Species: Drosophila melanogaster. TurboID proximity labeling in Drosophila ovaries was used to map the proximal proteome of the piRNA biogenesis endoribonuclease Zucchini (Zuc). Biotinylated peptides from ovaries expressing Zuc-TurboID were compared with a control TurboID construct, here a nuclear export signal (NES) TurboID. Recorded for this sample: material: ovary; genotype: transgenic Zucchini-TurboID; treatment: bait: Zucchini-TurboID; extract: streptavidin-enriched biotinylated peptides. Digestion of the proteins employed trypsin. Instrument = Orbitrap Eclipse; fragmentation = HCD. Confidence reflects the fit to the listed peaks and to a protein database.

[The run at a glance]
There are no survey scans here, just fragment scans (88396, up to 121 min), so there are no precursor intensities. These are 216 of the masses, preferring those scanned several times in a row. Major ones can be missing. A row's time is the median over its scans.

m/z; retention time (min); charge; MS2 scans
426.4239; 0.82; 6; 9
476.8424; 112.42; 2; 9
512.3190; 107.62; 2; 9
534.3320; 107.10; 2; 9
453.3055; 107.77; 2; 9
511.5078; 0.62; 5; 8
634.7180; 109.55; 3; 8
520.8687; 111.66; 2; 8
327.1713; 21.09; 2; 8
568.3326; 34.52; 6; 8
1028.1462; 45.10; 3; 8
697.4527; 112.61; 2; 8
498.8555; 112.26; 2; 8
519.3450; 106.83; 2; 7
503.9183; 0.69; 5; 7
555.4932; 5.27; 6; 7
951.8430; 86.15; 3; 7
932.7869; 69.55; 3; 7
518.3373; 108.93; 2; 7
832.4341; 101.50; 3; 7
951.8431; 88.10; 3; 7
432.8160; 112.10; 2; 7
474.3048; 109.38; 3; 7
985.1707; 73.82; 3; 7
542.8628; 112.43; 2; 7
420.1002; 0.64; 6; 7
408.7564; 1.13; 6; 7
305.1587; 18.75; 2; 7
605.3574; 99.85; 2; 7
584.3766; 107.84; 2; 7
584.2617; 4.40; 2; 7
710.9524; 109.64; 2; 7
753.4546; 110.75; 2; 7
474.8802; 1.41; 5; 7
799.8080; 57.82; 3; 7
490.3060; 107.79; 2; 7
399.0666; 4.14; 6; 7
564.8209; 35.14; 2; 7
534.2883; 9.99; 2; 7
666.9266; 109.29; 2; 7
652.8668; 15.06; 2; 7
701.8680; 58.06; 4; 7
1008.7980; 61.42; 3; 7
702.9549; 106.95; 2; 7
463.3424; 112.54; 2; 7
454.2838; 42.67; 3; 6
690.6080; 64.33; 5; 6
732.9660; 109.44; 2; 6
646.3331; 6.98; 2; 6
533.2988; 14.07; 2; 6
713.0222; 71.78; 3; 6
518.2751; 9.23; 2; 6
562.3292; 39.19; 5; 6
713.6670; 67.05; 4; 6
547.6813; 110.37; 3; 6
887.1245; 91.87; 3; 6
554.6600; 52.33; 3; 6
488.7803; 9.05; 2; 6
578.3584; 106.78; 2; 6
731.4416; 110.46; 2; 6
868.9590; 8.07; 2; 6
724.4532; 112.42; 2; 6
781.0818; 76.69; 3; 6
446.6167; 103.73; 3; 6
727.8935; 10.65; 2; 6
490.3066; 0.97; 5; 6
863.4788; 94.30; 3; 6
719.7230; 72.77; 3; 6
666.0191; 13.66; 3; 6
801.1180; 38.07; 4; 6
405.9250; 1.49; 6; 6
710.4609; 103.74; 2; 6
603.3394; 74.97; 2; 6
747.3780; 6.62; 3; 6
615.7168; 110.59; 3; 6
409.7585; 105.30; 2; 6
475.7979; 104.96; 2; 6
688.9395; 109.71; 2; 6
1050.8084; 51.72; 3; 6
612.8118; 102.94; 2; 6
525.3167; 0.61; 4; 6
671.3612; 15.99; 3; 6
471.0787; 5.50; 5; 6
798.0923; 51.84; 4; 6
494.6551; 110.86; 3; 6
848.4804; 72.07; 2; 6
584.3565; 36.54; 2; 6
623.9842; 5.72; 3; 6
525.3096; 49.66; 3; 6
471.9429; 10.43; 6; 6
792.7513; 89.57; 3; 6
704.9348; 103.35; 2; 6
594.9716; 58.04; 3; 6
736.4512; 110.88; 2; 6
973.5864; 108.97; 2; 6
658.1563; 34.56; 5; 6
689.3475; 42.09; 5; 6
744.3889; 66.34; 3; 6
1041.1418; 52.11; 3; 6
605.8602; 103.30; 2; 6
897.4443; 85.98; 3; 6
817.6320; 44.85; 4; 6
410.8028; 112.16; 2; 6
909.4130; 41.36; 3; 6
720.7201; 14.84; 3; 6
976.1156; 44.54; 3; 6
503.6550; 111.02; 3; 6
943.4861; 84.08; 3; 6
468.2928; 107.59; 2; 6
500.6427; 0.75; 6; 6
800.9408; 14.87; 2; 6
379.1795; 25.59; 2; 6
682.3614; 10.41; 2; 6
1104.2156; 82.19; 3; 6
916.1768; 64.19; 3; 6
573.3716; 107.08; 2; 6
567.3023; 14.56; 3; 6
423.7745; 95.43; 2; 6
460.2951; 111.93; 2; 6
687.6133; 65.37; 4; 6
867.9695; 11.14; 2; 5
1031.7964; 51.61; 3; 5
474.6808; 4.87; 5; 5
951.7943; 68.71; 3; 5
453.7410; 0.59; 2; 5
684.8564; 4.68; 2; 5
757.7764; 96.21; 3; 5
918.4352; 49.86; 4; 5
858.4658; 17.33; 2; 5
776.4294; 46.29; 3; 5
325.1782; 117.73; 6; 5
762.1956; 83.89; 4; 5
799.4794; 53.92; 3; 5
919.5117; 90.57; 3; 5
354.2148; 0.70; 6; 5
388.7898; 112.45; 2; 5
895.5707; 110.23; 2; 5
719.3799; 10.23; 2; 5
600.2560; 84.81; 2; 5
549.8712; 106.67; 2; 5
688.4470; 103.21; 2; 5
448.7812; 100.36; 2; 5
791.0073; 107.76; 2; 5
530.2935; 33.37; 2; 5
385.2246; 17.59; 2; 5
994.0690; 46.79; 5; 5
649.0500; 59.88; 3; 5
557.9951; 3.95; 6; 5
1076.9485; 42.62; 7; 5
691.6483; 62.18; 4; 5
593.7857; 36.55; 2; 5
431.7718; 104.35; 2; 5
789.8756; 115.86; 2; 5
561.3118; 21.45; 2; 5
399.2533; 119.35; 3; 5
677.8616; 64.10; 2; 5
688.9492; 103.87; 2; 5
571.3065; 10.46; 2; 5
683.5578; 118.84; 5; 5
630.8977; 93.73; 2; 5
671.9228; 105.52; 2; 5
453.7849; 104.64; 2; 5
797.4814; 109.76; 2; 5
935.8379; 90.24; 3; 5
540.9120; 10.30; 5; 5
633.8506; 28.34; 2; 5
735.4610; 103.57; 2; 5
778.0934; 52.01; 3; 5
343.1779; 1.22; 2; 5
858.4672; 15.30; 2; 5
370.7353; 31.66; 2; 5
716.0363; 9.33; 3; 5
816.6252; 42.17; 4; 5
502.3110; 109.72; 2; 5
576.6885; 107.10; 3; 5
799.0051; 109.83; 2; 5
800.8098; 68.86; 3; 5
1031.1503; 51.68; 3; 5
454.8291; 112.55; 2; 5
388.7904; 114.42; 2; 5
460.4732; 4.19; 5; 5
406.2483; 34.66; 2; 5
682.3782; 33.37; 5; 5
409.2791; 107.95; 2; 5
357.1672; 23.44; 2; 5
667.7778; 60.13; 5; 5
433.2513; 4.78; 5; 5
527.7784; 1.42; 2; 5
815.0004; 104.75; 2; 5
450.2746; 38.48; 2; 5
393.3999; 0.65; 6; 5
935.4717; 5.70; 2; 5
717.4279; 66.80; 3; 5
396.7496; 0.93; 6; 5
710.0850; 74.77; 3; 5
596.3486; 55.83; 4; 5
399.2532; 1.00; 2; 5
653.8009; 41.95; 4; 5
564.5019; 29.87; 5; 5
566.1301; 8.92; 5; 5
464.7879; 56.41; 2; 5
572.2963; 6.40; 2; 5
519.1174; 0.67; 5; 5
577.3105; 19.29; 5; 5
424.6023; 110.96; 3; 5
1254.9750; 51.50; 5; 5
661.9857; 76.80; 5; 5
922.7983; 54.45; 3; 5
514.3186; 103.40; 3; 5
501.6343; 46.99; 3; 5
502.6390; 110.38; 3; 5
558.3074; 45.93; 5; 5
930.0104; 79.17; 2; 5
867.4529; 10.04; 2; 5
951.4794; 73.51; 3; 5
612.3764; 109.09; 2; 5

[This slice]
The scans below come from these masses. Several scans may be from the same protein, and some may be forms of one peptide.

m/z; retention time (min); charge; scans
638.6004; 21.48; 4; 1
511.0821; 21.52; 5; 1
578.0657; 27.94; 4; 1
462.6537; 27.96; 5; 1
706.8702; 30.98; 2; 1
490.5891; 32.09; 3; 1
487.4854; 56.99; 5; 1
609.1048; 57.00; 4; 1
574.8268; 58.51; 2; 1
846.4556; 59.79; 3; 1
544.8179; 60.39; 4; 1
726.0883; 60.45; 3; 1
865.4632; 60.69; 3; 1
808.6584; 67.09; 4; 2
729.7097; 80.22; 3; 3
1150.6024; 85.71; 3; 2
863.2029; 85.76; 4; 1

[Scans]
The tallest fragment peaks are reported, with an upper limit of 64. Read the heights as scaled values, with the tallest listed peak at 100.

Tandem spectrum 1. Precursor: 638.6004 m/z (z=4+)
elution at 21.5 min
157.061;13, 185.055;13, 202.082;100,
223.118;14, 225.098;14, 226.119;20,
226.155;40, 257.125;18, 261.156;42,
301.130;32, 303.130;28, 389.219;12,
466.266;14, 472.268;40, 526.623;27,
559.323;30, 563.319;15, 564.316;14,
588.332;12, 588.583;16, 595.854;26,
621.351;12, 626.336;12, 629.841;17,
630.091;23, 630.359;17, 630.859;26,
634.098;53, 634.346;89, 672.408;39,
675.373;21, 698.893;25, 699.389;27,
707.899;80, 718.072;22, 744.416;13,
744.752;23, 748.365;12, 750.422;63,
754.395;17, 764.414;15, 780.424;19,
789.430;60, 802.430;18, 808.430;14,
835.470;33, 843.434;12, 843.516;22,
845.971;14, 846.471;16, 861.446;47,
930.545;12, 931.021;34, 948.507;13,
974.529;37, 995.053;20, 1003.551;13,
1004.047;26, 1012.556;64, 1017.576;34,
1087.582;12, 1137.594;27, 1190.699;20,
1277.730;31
Identified fragments: 261.156 y2 +NK, 843.516 y8, 1190.699 y11 +SFI, 595.854 y11^2, 1277.730 y12 +S, 707.899 y13^2 +H, 472.268 y13^3, 789.430 y14^2 +Y, 526.623 y14^3, 845.971 y15^2 +I, 564.316 y15^3, 931.021 y17^2 +GL, 1012.556 y18^2 +Y, 675.373 y18^3, 718.072 y19^3 +K, 750.422 y20^3 +P, 588.332 y21^4 +T, 202.082 b2 +SN, 303.130 b3 +T, 748.365 b7, 861.446 b8 +L, 974.529 b9 +I, 1137.594 b10 +Y, 764.414 b21^3, 802.430 b22^3 +N, 630.359 y12-18^2, 630.859 y12-17^2, 698.893 y13-18^2, 699.389 y13-17^2, 780.424 y14-18^2, 1003.551 y18-18^2, 1004.047 y18-17^2, 185.055 b2-17, 843.434 b8-18, 634.098 parent-18^4, 634.346 parent-17^4, 225.098 internal HS, 226.155 internal PK, 301.130 internal YH, 389.219 internal PKY, 559.323 internal PKYGL, 672.408 internal PKYGLI, 588.583 y21^4+i, 846.471 y15^2+i
Match: SNTPKYGLIYHSSFIGRAGLKNK
Probability: 99%
Also possible: nothing close

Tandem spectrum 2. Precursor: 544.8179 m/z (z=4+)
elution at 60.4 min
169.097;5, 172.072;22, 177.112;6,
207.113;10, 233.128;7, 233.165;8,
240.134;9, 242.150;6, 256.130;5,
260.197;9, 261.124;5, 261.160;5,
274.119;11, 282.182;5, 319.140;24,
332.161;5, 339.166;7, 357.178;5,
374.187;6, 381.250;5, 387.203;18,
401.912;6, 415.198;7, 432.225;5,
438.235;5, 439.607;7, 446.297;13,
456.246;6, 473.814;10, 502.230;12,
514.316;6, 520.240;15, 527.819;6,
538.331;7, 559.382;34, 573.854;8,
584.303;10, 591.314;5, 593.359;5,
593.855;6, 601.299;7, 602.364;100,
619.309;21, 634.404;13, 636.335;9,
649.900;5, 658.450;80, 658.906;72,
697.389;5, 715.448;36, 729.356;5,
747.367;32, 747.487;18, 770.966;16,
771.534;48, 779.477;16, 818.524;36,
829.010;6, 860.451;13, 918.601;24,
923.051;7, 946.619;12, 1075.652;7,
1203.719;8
Identified fragments: 260.197 y2 +LK, 634.404 y5 +FRA, 747.487 y6 +L, 818.524 y7 +A, 946.619 y8 +K, 473.814 y8^2, 538.331 y9^2 +E, 573.854 y10^2 +A, 1203.719 y11 +G, 602.364 y11^2, 401.912 y11^3, 658.906 y12^2 +L, 439.607 y12^3, 715.448 y13^2 +I, 779.477 y14^2 +Q, 829.010 y15^2 +V, 923.051 y17^2 +ST, 261.124 b2 +YP, 332.161 b3 +A, 520.240 b5 +ST, 619.309 b6 +V, 747.367 b7 +Q, 860.451 b8 +I, 593.359 y11-18^2, 593.855 y11-17^2, 649.900 y12-18^2, 770.966 y14-17^2, 502.230 b5-18, 601.299 b6-18, 729.356 b7-18, 233.128 a2, 591.314 a6, 169.097 internal PA, 233.165 internal LF-28, 242.150 internal QI, 256.130 internal PAS, 261.160 internal LF, 357.178 internal PAST, 456.246 internal PASTV, 584.303 internal PASTVQ
Match: YPASTVQILGAEKALFRALK
Probability: 98%
Also possible: nothing close
Apparently also in the isolation window: GNFLVLSVLK, charge 2, m/z 545.34; its peaks: 172.072 b2, 319.140 b3, 432.225 b4, 446.297 y4, 559.382 y5, 658.450 y6, 771.534 y7, 918.601 y8

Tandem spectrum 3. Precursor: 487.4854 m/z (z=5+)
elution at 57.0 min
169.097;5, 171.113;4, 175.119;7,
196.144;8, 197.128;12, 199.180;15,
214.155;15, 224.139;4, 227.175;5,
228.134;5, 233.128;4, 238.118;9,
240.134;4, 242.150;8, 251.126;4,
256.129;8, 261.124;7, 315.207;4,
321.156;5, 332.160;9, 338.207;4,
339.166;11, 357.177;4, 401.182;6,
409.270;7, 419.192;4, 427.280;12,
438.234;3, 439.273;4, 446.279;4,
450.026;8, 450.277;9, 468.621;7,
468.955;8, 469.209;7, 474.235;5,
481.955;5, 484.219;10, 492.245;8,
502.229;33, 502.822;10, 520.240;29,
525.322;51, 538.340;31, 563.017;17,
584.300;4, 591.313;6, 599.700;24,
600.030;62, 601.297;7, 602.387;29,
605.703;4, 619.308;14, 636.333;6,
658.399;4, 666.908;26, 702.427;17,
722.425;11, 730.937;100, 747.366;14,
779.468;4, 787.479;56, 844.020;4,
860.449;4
Against scan 2, this peptide measures about 257.15 Da heavier. Shared peaks include scan 2's b2, b3, b5, b6, b7 and b8. Shifted by that mass, divided by the ion's charge: scan 2's y8^2 to 602.387 (y10^2 here), y9^2 to 666.908 (y11^2 here), y10^2 to 702.427 (y12^2 here), y11^2 to 730.937 (y13^2 here), y12^2 to 787.479 (y14^2 here).
Identified fragments: 175.119 y1 +R, 446.279 y7^2, 502.822 y8^2 +L, 538.340 y9^2 +A, 602.387 y10^2 +K, 666.908 y11^2 +E, 702.427 y12^2 +A, 468.621 y12^3, 730.937 y13^2 +G, 787.479 y14^2 +L, 525.322 y14^3, 844.020 y15^2 +I, 563.017 y15^3, 605.703 y16^3 +Q, 261.124 b2 +YP, 332.160 b3 +A, 419.192 b4 +S, 520.240 b5 +T, 619.308 b6 +V, 747.366 b7 +Q, 860.449 b8 +I, 658.399 y11-17^2, 722.425 y13-17^2, 401.182 b4-18, 502.229 b5-18, 601.297 b6-18, 233.128 a2, 492.245 a5, 591.313 a6, 169.097 internal PA, 171.113 internal LG, 199.180 internal IL-28, 214.155 internal QI-28, 227.175 internal IL, 228.134 internal VQ, 238.118 internal PAS-18, 242.150 internal QI, 256.129 internal PAS, 357.177 internal PAST, 584.300 internal PASTVQ, 468.955 y12^3+i
Match: YPASTVQILGAEKALFRALKTR
Probability: 95%
Also possible: nothing close

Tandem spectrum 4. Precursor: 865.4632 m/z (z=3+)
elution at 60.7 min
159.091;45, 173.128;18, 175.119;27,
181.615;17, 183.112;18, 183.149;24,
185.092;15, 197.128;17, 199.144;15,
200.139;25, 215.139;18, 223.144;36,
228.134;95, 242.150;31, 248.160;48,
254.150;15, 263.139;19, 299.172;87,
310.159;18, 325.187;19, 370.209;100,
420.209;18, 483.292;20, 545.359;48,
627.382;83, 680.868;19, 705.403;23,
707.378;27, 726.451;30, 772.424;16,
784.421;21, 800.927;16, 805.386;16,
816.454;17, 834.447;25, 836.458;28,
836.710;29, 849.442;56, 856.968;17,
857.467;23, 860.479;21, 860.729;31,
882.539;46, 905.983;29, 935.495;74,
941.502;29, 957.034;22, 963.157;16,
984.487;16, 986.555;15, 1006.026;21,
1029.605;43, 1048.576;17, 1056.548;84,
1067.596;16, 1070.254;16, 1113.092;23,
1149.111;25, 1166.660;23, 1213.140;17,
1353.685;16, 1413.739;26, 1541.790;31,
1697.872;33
Identified fragments: 175.119 y1 +R, 627.382 y5, 726.451 y6 +V, 882.539 y8 +GV, 1029.605 y9 +F, 1166.660 y10 +H, 1413.739 y12 +C(cam)S, 1541.790 y13 +Q, 1697.872 y15 +GV, 849.442 y15^2, 905.983 y16^2 +I, 941.502 y17^2 +A, 1006.026 y18^2 +E, 1056.548 y19^2 +T, 1113.092 y20^2 +I, 228.134 b2 +(cam)-LG, 299.172 b3 +A, 370.209 b4 +A, 483.292 b5 +I, 784.421 b8 +TEA, 200.139 a2, 197.128 internal VP, 199.144 internal VV, 215.139 internal IT, 242.150 internal AIG
Match: (cam)-LGAAITEAIGVQC(cam)SHFGVVPEILR
Probability: 70%
Also possible: nothing close

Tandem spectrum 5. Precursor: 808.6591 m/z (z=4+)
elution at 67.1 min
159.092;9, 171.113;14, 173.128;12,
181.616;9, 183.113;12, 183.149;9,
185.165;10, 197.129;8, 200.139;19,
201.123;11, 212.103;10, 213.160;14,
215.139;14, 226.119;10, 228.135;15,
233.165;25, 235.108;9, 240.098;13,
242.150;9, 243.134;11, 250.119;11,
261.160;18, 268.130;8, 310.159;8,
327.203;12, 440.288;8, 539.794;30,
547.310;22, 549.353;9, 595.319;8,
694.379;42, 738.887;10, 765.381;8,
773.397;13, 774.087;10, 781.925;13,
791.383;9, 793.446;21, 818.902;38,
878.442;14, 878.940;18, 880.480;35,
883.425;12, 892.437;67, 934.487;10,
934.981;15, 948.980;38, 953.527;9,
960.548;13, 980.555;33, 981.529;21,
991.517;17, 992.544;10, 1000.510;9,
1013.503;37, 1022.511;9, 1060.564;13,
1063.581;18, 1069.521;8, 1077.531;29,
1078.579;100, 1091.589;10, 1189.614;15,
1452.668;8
Identified fragments: 547.310 y5, 694.379 y6 +F, 793.446 y7 +V, 880.480 y8 +S, 981.529 y9 +T, 1078.579 y10 +P, 539.794 y10^2, 878.442 y15^2, 261.160 b2 +FL, 934.487 b8, 738.887 b13^2, 818.902 b14^2 +C(cam), 892.437 b15^2 +F, 948.980 b16^2 +L, 1013.503 b17^2 +E, 1077.531 b18^2 +Q, 1060.564 y10-18, 1189.614 y11-17, 883.425 b15-18^2, 233.165 a2, 173.128 internal SI-28, 183.113 internal SI-18, 197.129 internal TL-18, 201.123 internal SI, 215.139 internal TL, 226.119 internal QP, 243.134 internal LE, 878.940 y15^2+i
Match: FLANKC(cam)SIASRIDC(cam)FLEQPTSVFGETLK
Probability: 90%
Also possible: nothing close

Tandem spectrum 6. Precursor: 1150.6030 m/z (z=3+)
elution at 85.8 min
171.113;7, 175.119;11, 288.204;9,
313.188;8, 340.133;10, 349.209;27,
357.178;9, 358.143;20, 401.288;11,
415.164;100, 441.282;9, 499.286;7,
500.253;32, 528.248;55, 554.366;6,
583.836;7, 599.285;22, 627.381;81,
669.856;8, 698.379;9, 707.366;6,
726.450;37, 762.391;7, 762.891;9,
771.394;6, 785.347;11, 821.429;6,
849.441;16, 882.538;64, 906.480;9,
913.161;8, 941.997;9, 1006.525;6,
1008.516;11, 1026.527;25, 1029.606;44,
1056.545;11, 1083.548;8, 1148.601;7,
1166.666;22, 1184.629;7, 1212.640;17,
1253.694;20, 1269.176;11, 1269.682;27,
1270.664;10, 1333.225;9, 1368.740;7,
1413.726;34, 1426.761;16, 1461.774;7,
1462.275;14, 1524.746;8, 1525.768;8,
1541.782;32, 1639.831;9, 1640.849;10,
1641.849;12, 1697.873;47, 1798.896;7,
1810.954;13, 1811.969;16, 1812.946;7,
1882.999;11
Identified fragments: 175.119 y1 +R, 288.204 y2 +L, 401.288 y3 +I, 627.381 y5 +PE, 726.450 y6 +V, 882.538 y8 +GV, 1029.606 y9 +F, 1166.666 y10 +H, 583.836 y10^2, 1253.694 y11 +S, 1413.726 y12 +C(cam), 707.366 y12^2, 1541.782 y13 +Q, 771.394 y13^2, 1640.849 y14 +V, 1697.873 y15 +G, 849.441 y15^2, 1810.954 y16 +I, 1056.545 y19^2 +TEA, 1148.601 y21^2 +AI, 1212.640 y23^2 +GA, 1269.176 y24^2 +L, 1333.225 y25^2 +K, 1368.740 y26^2 +A, 1461.774 y28^2 +AD, 358.143 b3 +C(pyrocam)TL, 415.164 b4 +G, 528.248 b5 +I, 599.285 b6 +A, 785.347 b8 +DA, 1026.527 b10 +KL, 1083.548 b11 +G, 669.856 b14^2 +AAI, 1639.831 b17 +TEA, 1524.746 y13-17, 762.391 y13-18^2, 340.133 b3-18, 1008.516 b10-18, 500.253 a5, 171.113 internal LG, 313.188 internal LGAA, 357.178 internal GIAD, 762.891 y13-18^2+i, 1269.682 y24^2+i, 1462.275 y28^2+i, 1641.849 y14+i, 1811.969 y16+i
Match: C(pyrocam)TLGIADAKLGAAITEAIGVQC(cam)SHFGVVPEILR
Probability: 70%
Also possible: nothing close

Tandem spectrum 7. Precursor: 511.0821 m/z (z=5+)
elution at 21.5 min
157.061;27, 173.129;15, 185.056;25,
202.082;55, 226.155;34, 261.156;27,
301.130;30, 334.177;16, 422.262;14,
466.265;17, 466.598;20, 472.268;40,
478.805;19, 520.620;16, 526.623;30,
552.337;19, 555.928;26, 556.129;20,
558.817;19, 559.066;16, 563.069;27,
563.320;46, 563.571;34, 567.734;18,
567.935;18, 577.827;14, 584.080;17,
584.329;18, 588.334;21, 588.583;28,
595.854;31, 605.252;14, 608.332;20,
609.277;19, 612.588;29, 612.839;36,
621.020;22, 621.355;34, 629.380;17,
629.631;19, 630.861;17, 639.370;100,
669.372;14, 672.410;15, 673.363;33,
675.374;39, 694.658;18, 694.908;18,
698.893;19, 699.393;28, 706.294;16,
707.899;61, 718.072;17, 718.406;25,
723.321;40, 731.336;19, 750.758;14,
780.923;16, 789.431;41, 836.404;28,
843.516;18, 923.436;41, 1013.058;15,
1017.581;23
Same neutral mass as scan 1, in a different charge state and at about the same time. The peaks in common include scan 1's y8, y11^2, y13^2, y13^3, y14^2, y14^3, y18^3 and y19^3.
Identified fragments: 261.156 y2 +NK, 843.516 y8, 422.262 y8^2, 478.805 y9^2 +I, 552.337 y10^2 +F, 595.854 y11^2 +S, 639.370 y12^2 +S, 707.899 y13^2 +H, 472.268 y13^3, 789.431 y14^2 +Y, 526.623 y14^3, 621.020 y17^3 +GLI, 675.374 y18^3 +Y, 718.072 y19^3 +K, 202.082 b2 +SN, 630.861 y12-17^2, 698.893 y13-18^2, 699.393 y13-17^2, 780.923 y14-17^2, 185.056 b2-17, 731.336 b7-17, 226.155 internal PK, 301.130 internal YH, 334.177 internal YGL, 672.410 internal PKYGLI, 621.355 y17^3+i, 718.406 y19^3+i
Match: SNTPKYGLIYHSSFIGRAGLKNK
Probability: 99%
Also possible: nothing close

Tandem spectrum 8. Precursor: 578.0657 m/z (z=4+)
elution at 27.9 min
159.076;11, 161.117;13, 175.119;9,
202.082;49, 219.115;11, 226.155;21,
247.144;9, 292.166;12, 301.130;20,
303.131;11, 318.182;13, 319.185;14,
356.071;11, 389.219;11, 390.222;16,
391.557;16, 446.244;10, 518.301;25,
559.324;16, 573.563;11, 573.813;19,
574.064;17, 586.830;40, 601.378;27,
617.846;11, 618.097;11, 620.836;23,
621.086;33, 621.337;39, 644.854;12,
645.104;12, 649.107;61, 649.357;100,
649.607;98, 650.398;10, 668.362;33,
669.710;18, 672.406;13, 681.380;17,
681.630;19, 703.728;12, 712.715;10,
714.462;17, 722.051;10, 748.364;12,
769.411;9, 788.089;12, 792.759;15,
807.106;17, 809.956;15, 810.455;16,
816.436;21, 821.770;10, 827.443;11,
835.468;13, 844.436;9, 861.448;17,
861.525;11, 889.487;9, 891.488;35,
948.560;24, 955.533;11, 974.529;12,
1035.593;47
Compared with scan 1, this peptide measures about 242.14 Da lighter. Recurring here: that scan's b2, b3, b7, b8 and b9. Moved by the same mass, divided by the ion's charge: scan 1's y8 to 601.378 (y6 here), y11 to 948.560 (y9 here), y12 to 1035.593 (y10 here), y13^2 to 586.830 (y11^2 here), y13^3 to 391.557 (y11^3 here).
Identified fragments: 601.378 y6, 714.462 y7 +I, 861.525 y8 +F, 948.560 y9 +S, 1035.593 y10 +S, 518.301 y10^2, 586.830 y11^2 +H, 391.557 y11^3, 668.362 y12^2 +Y, 809.956 y15^2 +GLI, 891.488 y16^2 +Y, 955.533 y17^2 +K, 669.710 y18^3 +P, 202.082 b2 +SN, 303.131 b3 +T, 748.364 b7, 861.448 b8 +L, 974.529 b9 +I, 573.563 parent-18^4, 573.813 parent-17^4, 318.182 internal FIG, 389.219 internal PKY, 559.324 internal PKYGL, 672.406 internal PKYGLI, 574.064 parent-17^4+i, 810.455 y15^2+i
Match: SNTPKYGLIYHSSFIGRAGLK
Probability: 99%
Also possible: nothing close

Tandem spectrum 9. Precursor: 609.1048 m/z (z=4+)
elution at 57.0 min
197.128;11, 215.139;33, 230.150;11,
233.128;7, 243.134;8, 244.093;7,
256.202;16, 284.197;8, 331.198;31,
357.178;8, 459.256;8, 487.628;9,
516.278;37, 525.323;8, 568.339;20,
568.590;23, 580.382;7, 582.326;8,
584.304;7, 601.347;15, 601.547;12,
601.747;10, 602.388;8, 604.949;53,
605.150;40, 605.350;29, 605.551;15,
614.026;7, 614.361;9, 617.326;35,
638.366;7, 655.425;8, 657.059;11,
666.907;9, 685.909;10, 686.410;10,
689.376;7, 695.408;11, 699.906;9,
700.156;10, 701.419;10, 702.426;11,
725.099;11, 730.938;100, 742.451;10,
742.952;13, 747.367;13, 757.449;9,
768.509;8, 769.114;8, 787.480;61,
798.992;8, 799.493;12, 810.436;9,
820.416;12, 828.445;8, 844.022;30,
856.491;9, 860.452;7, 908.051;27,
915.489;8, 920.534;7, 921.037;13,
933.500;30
Same neutral mass as scan 3, at another charge and at about the same time. Recurring here: that scan's b8, y10^2, y11^2, y12^2, y13^2, y14^2, y14^3 and y15^2.
Identified fragments: 602.388 y10^2, 666.907 y11^2 +E, 702.426 y12^2 +A, 730.938 y13^2 +G, 487.628 y13^3, 787.480 y14^2 +L, 525.323 y14^3, 844.022 y15^2 +I, 908.051 y16^2 +Q, 701.419 y19^3 +STV, 725.099 y20^3 +A, 757.449 y21^3 +P, 568.339 y21^4, 747.367 b7, 860.452 b8 +I, 233.128 a2, 284.197 internal ILG, 357.178 internal PAST, 584.304 internal PASTVQ, 568.590 y21^4+i
Match: YPASTVQILGAEKALFRALKTR
Probability: 90%
Also possible: nothing close

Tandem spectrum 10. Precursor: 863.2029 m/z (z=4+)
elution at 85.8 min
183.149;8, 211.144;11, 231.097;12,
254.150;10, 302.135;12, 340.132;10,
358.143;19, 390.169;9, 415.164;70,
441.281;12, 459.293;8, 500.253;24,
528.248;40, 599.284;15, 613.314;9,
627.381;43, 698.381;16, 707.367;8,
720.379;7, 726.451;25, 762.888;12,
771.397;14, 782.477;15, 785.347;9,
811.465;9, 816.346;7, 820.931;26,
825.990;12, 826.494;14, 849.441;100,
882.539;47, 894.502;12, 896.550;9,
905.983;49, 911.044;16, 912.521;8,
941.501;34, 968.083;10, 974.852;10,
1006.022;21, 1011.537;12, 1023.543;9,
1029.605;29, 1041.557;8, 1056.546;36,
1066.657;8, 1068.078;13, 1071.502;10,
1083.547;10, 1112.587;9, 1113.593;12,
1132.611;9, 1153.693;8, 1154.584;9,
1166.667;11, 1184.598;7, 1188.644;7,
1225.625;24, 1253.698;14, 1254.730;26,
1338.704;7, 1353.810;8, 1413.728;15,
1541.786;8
Identified fragments: 627.381 y5, 726.451 y6 +V, 882.539 y8 +GV, 1029.605 y9 +F, 1166.667 y10 +H, 1253.698 y11 +S, 1413.728 y12 +C(cam), 707.367 y12^2, 1541.786 y13 +Q, 771.397 y13^2, 820.931 y14^2 +V, 849.441 y15^2 +G, 905.983 y16^2 +I, 941.501 y17^2 +A, 1006.022 y18^2 +E, 1056.546 y19^2 +T, 974.852 y28^3, 358.143 b3 +C(pyrocam)TL, 415.164 b4 +G, 528.248 b5 +I, 599.284 b6 +A, 785.347 b8 +DA, 1083.547 b11 +KLG, 1154.584 b12 +A, 1225.625 b13 +A, 613.314 b13^2, 1338.704 b14 +I, 720.379 b15^2 +T, 762.888 y13-17^2, 340.132 b3-18, 500.253 a5, 231.097 internal TE, 302.135 internal TEA
Match: C(pyrocam)TLGIADAKLGAAITEAIGVQC(cam)SHFGVVPEILR
Probability: 70%
Also possible: nothing close

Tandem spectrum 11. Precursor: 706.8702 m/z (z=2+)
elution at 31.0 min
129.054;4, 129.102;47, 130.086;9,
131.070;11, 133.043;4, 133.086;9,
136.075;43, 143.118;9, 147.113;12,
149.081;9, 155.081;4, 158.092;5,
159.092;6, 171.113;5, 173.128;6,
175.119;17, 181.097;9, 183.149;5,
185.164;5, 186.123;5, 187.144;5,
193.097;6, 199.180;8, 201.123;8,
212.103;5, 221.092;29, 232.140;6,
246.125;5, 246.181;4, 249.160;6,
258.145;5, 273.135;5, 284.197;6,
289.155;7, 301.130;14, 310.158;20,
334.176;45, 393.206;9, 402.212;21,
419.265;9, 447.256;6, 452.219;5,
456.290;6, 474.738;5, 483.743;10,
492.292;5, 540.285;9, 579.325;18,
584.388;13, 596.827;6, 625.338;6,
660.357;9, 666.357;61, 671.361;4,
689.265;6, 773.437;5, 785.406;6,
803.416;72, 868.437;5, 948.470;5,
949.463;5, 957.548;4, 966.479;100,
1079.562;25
Identified fragments: 175.119 y1 +R, 232.140 y2 +G, 492.292 y4 +FI, 579.325 y5 +S, 666.357 y6 +S, 803.416 y7 +H, 402.212 y7^2, 966.479 y8 +Y, 483.743 y8^2, 1079.562 y9 +I, 540.285 y9^2, 596.827 y10^2 +L, 625.338 y11^2 +G, 221.092 b2 +YG, 334.176 b3 +L, 447.256 b4 +I, 158.092 y1-17, 785.406 y7-18, 393.206 y7-18^2, 948.470 y8-18, 474.738 y8-18^2, 452.219 b8-18^2, 193.097 a2, 419.265 a4, 143.118 internal GL-28, 171.113 internal GL, 273.135 internal YH-28, 284.197 internal GLI, 301.130 internal YH, 136.075 immonium Y
Match: YGLIYHSSFIGR
Probability: 99%
Also possible: nothing close

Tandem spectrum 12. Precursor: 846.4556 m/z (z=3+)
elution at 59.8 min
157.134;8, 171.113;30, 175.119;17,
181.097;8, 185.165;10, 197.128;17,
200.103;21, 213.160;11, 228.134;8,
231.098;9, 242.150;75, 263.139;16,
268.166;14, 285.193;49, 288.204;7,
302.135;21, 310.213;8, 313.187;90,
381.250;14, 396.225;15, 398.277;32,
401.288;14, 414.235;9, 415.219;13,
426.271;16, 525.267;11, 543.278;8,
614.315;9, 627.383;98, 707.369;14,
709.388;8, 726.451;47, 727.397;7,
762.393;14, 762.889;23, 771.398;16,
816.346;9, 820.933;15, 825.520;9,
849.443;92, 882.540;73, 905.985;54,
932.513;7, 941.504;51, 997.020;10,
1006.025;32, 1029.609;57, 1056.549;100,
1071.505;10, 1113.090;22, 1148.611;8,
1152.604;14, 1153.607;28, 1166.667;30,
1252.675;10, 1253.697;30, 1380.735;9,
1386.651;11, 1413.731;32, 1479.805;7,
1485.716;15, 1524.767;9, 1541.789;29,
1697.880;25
Identified fragments: 175.119 y1 +R, 288.204 y2 +L, 401.288 y3 +I, 627.383 y5 +PE, 726.451 y6 +V, 825.520 y7 +V, 882.540 y8 +G, 1029.609 y9 +F, 1166.667 y10 +H, 1253.697 y11 +S, 1413.731 y12 +C(cam), 707.369 y12^2, 1541.789 y13 +Q, 771.398 y13^2, 820.933 y14^2 +V, 1697.880 y15 +G, 849.443 y15^2, 905.985 y16^2 +I, 941.504 y17^2 +A, 1006.025 y18^2 +E, 1056.549 y19^2 +T, 1113.090 y20^2 +I, 1148.611 y21^2 +A, 171.113 b2 +LG, 242.150 b3 +A, 313.187 b4 +A, 426.271 b5 +I, 727.397 b8 +TEA, 1524.767 y13-17, 762.393 y13-18^2, 762.889 y13-17^2, 997.020 y18-18^2, 709.388 b8-18, 285.193 a4, 398.277 a5, 197.128 internal VP, 200.103 internal GAA, 228.134 internal VQ, 231.098 internal TE, 302.135 internal TEA, 415.219 internal AITE
Match: LGAAITEAIGVQC(cam)SHFGVVPEILR
Probability: 99%
Also possible: nothing close

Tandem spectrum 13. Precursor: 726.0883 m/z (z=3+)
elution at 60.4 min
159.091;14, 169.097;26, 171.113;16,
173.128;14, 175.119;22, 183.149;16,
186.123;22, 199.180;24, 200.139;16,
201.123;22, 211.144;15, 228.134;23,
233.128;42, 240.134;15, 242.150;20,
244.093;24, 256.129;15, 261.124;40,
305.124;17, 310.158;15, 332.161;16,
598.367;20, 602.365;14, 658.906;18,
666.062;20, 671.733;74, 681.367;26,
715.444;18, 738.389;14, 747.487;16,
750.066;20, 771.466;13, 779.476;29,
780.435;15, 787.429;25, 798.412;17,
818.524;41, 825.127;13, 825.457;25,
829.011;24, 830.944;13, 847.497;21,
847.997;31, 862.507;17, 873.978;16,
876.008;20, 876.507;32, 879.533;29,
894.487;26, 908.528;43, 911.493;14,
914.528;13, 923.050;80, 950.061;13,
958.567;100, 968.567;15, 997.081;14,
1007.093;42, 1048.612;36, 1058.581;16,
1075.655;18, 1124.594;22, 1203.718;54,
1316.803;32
Same neutral mass as scan 2, in a different charge state and at about the same time. Recurring here: that scan's y7, y11, y11^2, y12^2, y13^2, y14^2, y15^2 and y17^2.
Identified fragments: 747.487 y6, 818.524 y7 +A, 1075.655 y9 +EK, 1203.718 y11 +GA, 602.365 y11^2, 1316.803 y12 +L, 658.906 y12^2, 715.444 y13^2 +I, 779.476 y14^2 +Q, 829.011 y15^2 +V, 879.533 y16^2 +T, 923.050 y17^2 +S, 958.567 y18^2 +A, 1007.093 y19^2 +P, 671.733 y19^3, 261.124 b2 +YP, 332.161 b3 +A, 950.061 y18-17^2, 233.128 a2, 169.097 internal PA, 171.113 internal LG, 173.128 internal TV-28, 200.139 internal KA, 201.123 internal TV, 228.134 internal VQ, 242.150 internal QI, 256.129 internal PAS
Match: YPASTVQILGAEKALFRALK
Probability: 99%
Also possible: nothing close

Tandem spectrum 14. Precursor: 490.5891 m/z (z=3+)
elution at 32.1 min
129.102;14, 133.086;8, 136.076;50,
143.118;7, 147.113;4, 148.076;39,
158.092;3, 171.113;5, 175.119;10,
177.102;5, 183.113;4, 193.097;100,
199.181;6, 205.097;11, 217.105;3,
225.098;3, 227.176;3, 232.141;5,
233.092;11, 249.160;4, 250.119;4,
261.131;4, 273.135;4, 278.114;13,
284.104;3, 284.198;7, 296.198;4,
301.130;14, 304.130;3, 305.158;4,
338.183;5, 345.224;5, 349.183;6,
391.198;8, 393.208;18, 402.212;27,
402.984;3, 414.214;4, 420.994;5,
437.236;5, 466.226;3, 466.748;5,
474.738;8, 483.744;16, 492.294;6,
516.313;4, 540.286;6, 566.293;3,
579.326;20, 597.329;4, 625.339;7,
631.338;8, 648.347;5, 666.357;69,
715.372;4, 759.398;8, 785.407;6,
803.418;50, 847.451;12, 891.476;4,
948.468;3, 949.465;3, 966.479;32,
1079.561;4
Compared with scan 11, this peptide measures about 57.02 Da heavier. Recurring here: that scan's y6, y7, y7^2, y8, y8^2, y9, y9^2 and y11^2. Moved by the same mass: scan 11's b2 to 278.114, b3 to 391.198.
Identified fragments: 175.119 y1 +R, 232.141 y2 +G, 345.224 y3 +I, 492.294 y4 +F, 579.326 y5 +S, 666.357 y6 +S, 803.418 y7 +H, 402.212 y7^2, 966.479 y8 +Y, 483.744 y8^2, 1079.561 y9 +I, 540.286 y9^2, 625.339 y11^2 +GL, 278.114 b2 +(cam)-YG, 391.198 b3 +L, 158.092 y1-17, 648.347 y6-18, 785.407 y7-18, 393.208 y7-18^2, 948.468 y8-18, 474.738 y8-18^2, 193.097 a1, 250.119 a2, 143.118 internal GL-28, 171.113 internal GL, 199.181 internal LI-28, 225.098 internal HS, 227.176 internal LI, 273.135 internal YH-28, 284.198 internal GLI, 301.130 internal YH, 414.214 internal IYH, 136.076 immonium Y, 949.465 y8-18+i
Match: (cam)-YGLIYHSSFIGR
Probability: 85%
Also possible: nothing close

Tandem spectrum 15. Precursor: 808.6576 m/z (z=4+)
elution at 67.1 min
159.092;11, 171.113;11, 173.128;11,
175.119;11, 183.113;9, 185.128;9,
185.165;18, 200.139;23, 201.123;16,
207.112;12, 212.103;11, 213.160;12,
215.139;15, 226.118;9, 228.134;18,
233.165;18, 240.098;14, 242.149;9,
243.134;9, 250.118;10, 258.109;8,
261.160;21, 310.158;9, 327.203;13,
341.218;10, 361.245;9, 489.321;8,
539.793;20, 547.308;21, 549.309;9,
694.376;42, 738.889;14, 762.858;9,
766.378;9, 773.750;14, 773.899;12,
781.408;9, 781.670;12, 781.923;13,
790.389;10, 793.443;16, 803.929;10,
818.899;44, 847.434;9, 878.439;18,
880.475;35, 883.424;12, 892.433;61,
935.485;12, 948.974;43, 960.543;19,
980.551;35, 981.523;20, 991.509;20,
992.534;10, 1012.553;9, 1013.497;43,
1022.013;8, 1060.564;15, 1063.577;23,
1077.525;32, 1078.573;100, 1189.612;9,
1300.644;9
The same precursor as scan 5 and at about the same time. Recurring here: that scan's y5, y6, y7, y8, y9, y10, y10^2 and y15^2.
Identified fragments: 361.245 y3 +TLK, 547.308 y5 +GE, 694.376 y6 +F, 793.443 y7 +V, 880.475 y8 +S, 981.523 y9 +T, 1078.573 y10 +P, 539.793 y10^2, 878.439 y15^2, 261.160 b2 +FL, 738.889 b13^2, 818.899 b14^2 +C(cam), 892.433 b15^2 +F, 948.974 b16^2 +L, 1013.497 b17^2 +E, 1077.525 b18^2 +Q, 1060.564 y10-18, 1189.612 y11-17, 883.424 b15-18^2, 233.165 a2, 173.128 internal SI-28, 183.113 internal SI-18, 185.128 internal LA, 201.123 internal SI, 215.139 internal TL, 226.118 internal QP, 240.098 internal EQ-18, 243.134 internal LE, 258.109 internal EQ
Match: FLANKC(cam)SIASRIDC(cam)FLEQPTSVFGETLK
Probability: 90%
Also possible: nothing close

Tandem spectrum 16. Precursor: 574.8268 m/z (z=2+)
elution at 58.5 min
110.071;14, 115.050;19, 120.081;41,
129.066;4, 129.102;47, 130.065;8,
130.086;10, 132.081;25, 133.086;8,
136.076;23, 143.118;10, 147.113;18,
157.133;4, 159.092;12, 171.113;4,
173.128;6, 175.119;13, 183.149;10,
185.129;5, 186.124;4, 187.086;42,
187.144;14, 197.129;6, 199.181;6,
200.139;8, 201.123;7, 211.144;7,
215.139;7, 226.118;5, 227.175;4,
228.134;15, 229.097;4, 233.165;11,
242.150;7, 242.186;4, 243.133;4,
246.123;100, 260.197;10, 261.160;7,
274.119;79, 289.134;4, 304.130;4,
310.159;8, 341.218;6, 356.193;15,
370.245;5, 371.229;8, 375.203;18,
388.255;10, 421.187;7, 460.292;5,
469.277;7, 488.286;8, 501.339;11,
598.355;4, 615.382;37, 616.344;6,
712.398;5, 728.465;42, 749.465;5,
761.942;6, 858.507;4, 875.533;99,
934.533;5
Identified fragments: 147.113 y1 +K, 260.197 y2 +I, 388.255 y3 +Q, 501.339 y4 +L, 615.382 y5 +N, 728.465 y6 +I, 875.533 y7 +F, 274.119 b2 +SW, 421.187 b3 +F, 129.102 y1-18, 130.086 y1-17, 242.186 y2-18, 370.245 y3-18, 371.229 y3-17, 598.355 y5-17, 858.507 y7-17, 246.123 a2, 200.139 internal IN-28, 228.134 internal IN, 233.165 internal FI-28, 242.150 internal LQ, 261.160 internal FI, 341.218 internal INL, 356.193 internal NLQ, 375.203 internal FIN, 469.277 internal INLQ, 488.286 internal FINL, 120.081 immonium F, 159.092 immonium W
Match: SWFINLQIK
Probability: 99%
Also possible: nothing close

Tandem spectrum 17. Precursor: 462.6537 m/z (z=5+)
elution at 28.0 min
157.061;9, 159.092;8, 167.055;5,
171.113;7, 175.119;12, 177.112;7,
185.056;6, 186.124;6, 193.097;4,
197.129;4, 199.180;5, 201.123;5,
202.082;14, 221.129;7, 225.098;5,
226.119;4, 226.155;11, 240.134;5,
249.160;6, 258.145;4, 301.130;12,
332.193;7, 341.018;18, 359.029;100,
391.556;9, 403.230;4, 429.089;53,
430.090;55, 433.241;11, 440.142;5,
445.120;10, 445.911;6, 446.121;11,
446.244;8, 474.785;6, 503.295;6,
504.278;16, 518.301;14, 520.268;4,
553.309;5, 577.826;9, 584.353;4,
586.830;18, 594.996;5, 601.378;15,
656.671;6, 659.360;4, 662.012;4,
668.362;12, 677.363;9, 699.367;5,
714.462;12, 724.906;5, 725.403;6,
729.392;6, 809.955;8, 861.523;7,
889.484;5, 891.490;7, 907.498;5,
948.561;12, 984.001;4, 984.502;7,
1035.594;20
The same neutral mass as scan 8, in a different charge state and at about the same time. Recurring here: scan 8's y9, y10, y10^2, y11^2, y11^3, y12^2, y15^2 and y16^2.
Identified fragments: 601.378 y6, 714.462 y7 +I, 861.523 y8 +F, 948.561 y9 +S, 474.785 y9^2, 1035.594 y10 +S, 518.301 y10^2, 586.830 y11^2 +H, 391.556 y11^3, 668.362 y12^2 +Y, 445.911 y12^3, 724.906 y13^2 +I, 809.955 y15^2 +GL, 891.490 y16^2 +Y, 202.082 b2 +SN, 584.353 y6-17, 577.826 y11-18^2, 659.360 y12-18^2, 185.056 b2-17, 446.244 y12^3+i, 725.403 y13^2+i
Match: SNTPKYGLIYHSSFIGRAGLK
Probability: 99%
Also possible: nothing close

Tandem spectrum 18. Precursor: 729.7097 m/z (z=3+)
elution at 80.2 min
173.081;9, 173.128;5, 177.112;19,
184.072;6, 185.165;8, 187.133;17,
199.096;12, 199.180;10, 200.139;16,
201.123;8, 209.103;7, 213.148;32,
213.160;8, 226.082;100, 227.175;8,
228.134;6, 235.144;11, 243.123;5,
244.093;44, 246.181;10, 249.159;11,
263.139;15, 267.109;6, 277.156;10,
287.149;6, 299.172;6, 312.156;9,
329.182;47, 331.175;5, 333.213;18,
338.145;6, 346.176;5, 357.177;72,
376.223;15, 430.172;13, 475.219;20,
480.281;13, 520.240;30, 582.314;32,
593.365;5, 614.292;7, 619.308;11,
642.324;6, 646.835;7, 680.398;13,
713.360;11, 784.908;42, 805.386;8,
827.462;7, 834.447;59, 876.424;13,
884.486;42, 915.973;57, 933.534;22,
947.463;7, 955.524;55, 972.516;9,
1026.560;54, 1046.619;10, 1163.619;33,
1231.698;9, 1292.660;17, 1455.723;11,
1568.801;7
Identified fragments: 246.181 y2 +VK, 333.213 y3 +S, 480.281 y4 +F, 593.365 y5 +L, 680.398 y6 +S, 827.462 y7 +F, 884.486 y8 +G, 955.524 y9 +A, 1026.560 y10 +A, 1163.619 y11 +H, 582.314 y11^2, 1292.660 y12 +E, 646.835 y12^2, 1455.723 y13 +Y, 1568.801 y14 +L, 784.908 y14^2, 834.447 y15^2 +V, 915.973 y16^2 +Y, 972.516 y17^2 +L, 244.093 b2 +(ac)-SN, 357.177 b3 +L, 520.240 b4 +Y, 619.308 b5 +V, 226.082 b2-18, 329.182 a3, 173.128 internal SL-28, 185.165 internal VL-28, 200.139 internal NL-28, 201.123 internal SL, 209.103 internal HA, 213.160 internal VL, 228.134 internal NL, 235.144 internal YV-28, 249.159 internal LY-28, 263.139 internal YV, 267.109 internal EH, 277.156 internal LY, 338.145 internal EHA, 376.223 internal LYV, 430.172 internal YEH
Match: (ac)-SNLYVLYEHAAGFSLFSVK
Probability: 99%
Also possible: nothing close

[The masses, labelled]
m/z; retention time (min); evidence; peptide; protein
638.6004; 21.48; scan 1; SNTPKYGLIYHSSFIGRAGLKNK; Nop56
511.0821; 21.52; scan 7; SNTPKYGLIYHSSFIGRAGLKNK; Nop56
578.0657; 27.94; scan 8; SNTPKYGLIYHSSFIGRAGLK; Nop56
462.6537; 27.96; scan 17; SNTPKYGLIYHSSFIGRAGLK; Nop56
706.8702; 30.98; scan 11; YGLIYHSSFIGR; Nop56
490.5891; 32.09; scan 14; (cam)-YGLIYHSSFIGR; Nop56
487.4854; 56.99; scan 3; YPASTVQILGAEKALFRALKTR; Nop56
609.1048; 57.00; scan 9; YPASTVQILGAEKALFRALKTR; Nop56
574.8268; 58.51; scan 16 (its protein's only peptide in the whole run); SWFINLQIK; L2HGDH (rests on one peptide)
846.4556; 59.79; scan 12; LGAAITEAIGVQC(cam)SHFGVVPEILR; Nop56
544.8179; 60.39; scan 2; YPASTVQILGAEKALFRALK; Nop56
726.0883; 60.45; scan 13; YPASTVQILGAEKALFRALK; Nop56
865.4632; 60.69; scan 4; (cam)-LGAAITEAIGVQC(cam)SHFGVVPEILR (uncertain); Nop56, if the peptide is right
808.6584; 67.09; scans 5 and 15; FLANKC(cam)SIASRIDC(cam)FLEQPTSVFGETLK; Nop56
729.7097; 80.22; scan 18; (ac)-SNLYVLYEHAAGFSLFSVK; Nop56
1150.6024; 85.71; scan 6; C(pyrocam)TLGIADAKLGAAITEAIGVQC(cam)SHFGVVPEILR (uncertain); Nop56, if the peptide is right
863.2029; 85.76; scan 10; C(pyrocam)TLGIADAKLGAAITEAIGVQC(cam)SHFGVVPEILR (uncertain); Nop56, if the peptide is right

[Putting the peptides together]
- Scans 1, 2, 3, 5, 7, 8, 9, 11, 12, 13, 14, 15, 17 and 18: 8 peptides of Nucleolar protein 56 (Nop56, Q8IGT5). These scans cover residues 2-20, 101-124, 322-366 and 372-399 of its 496 residues. Scans 4, 6 and 10 may belong here too.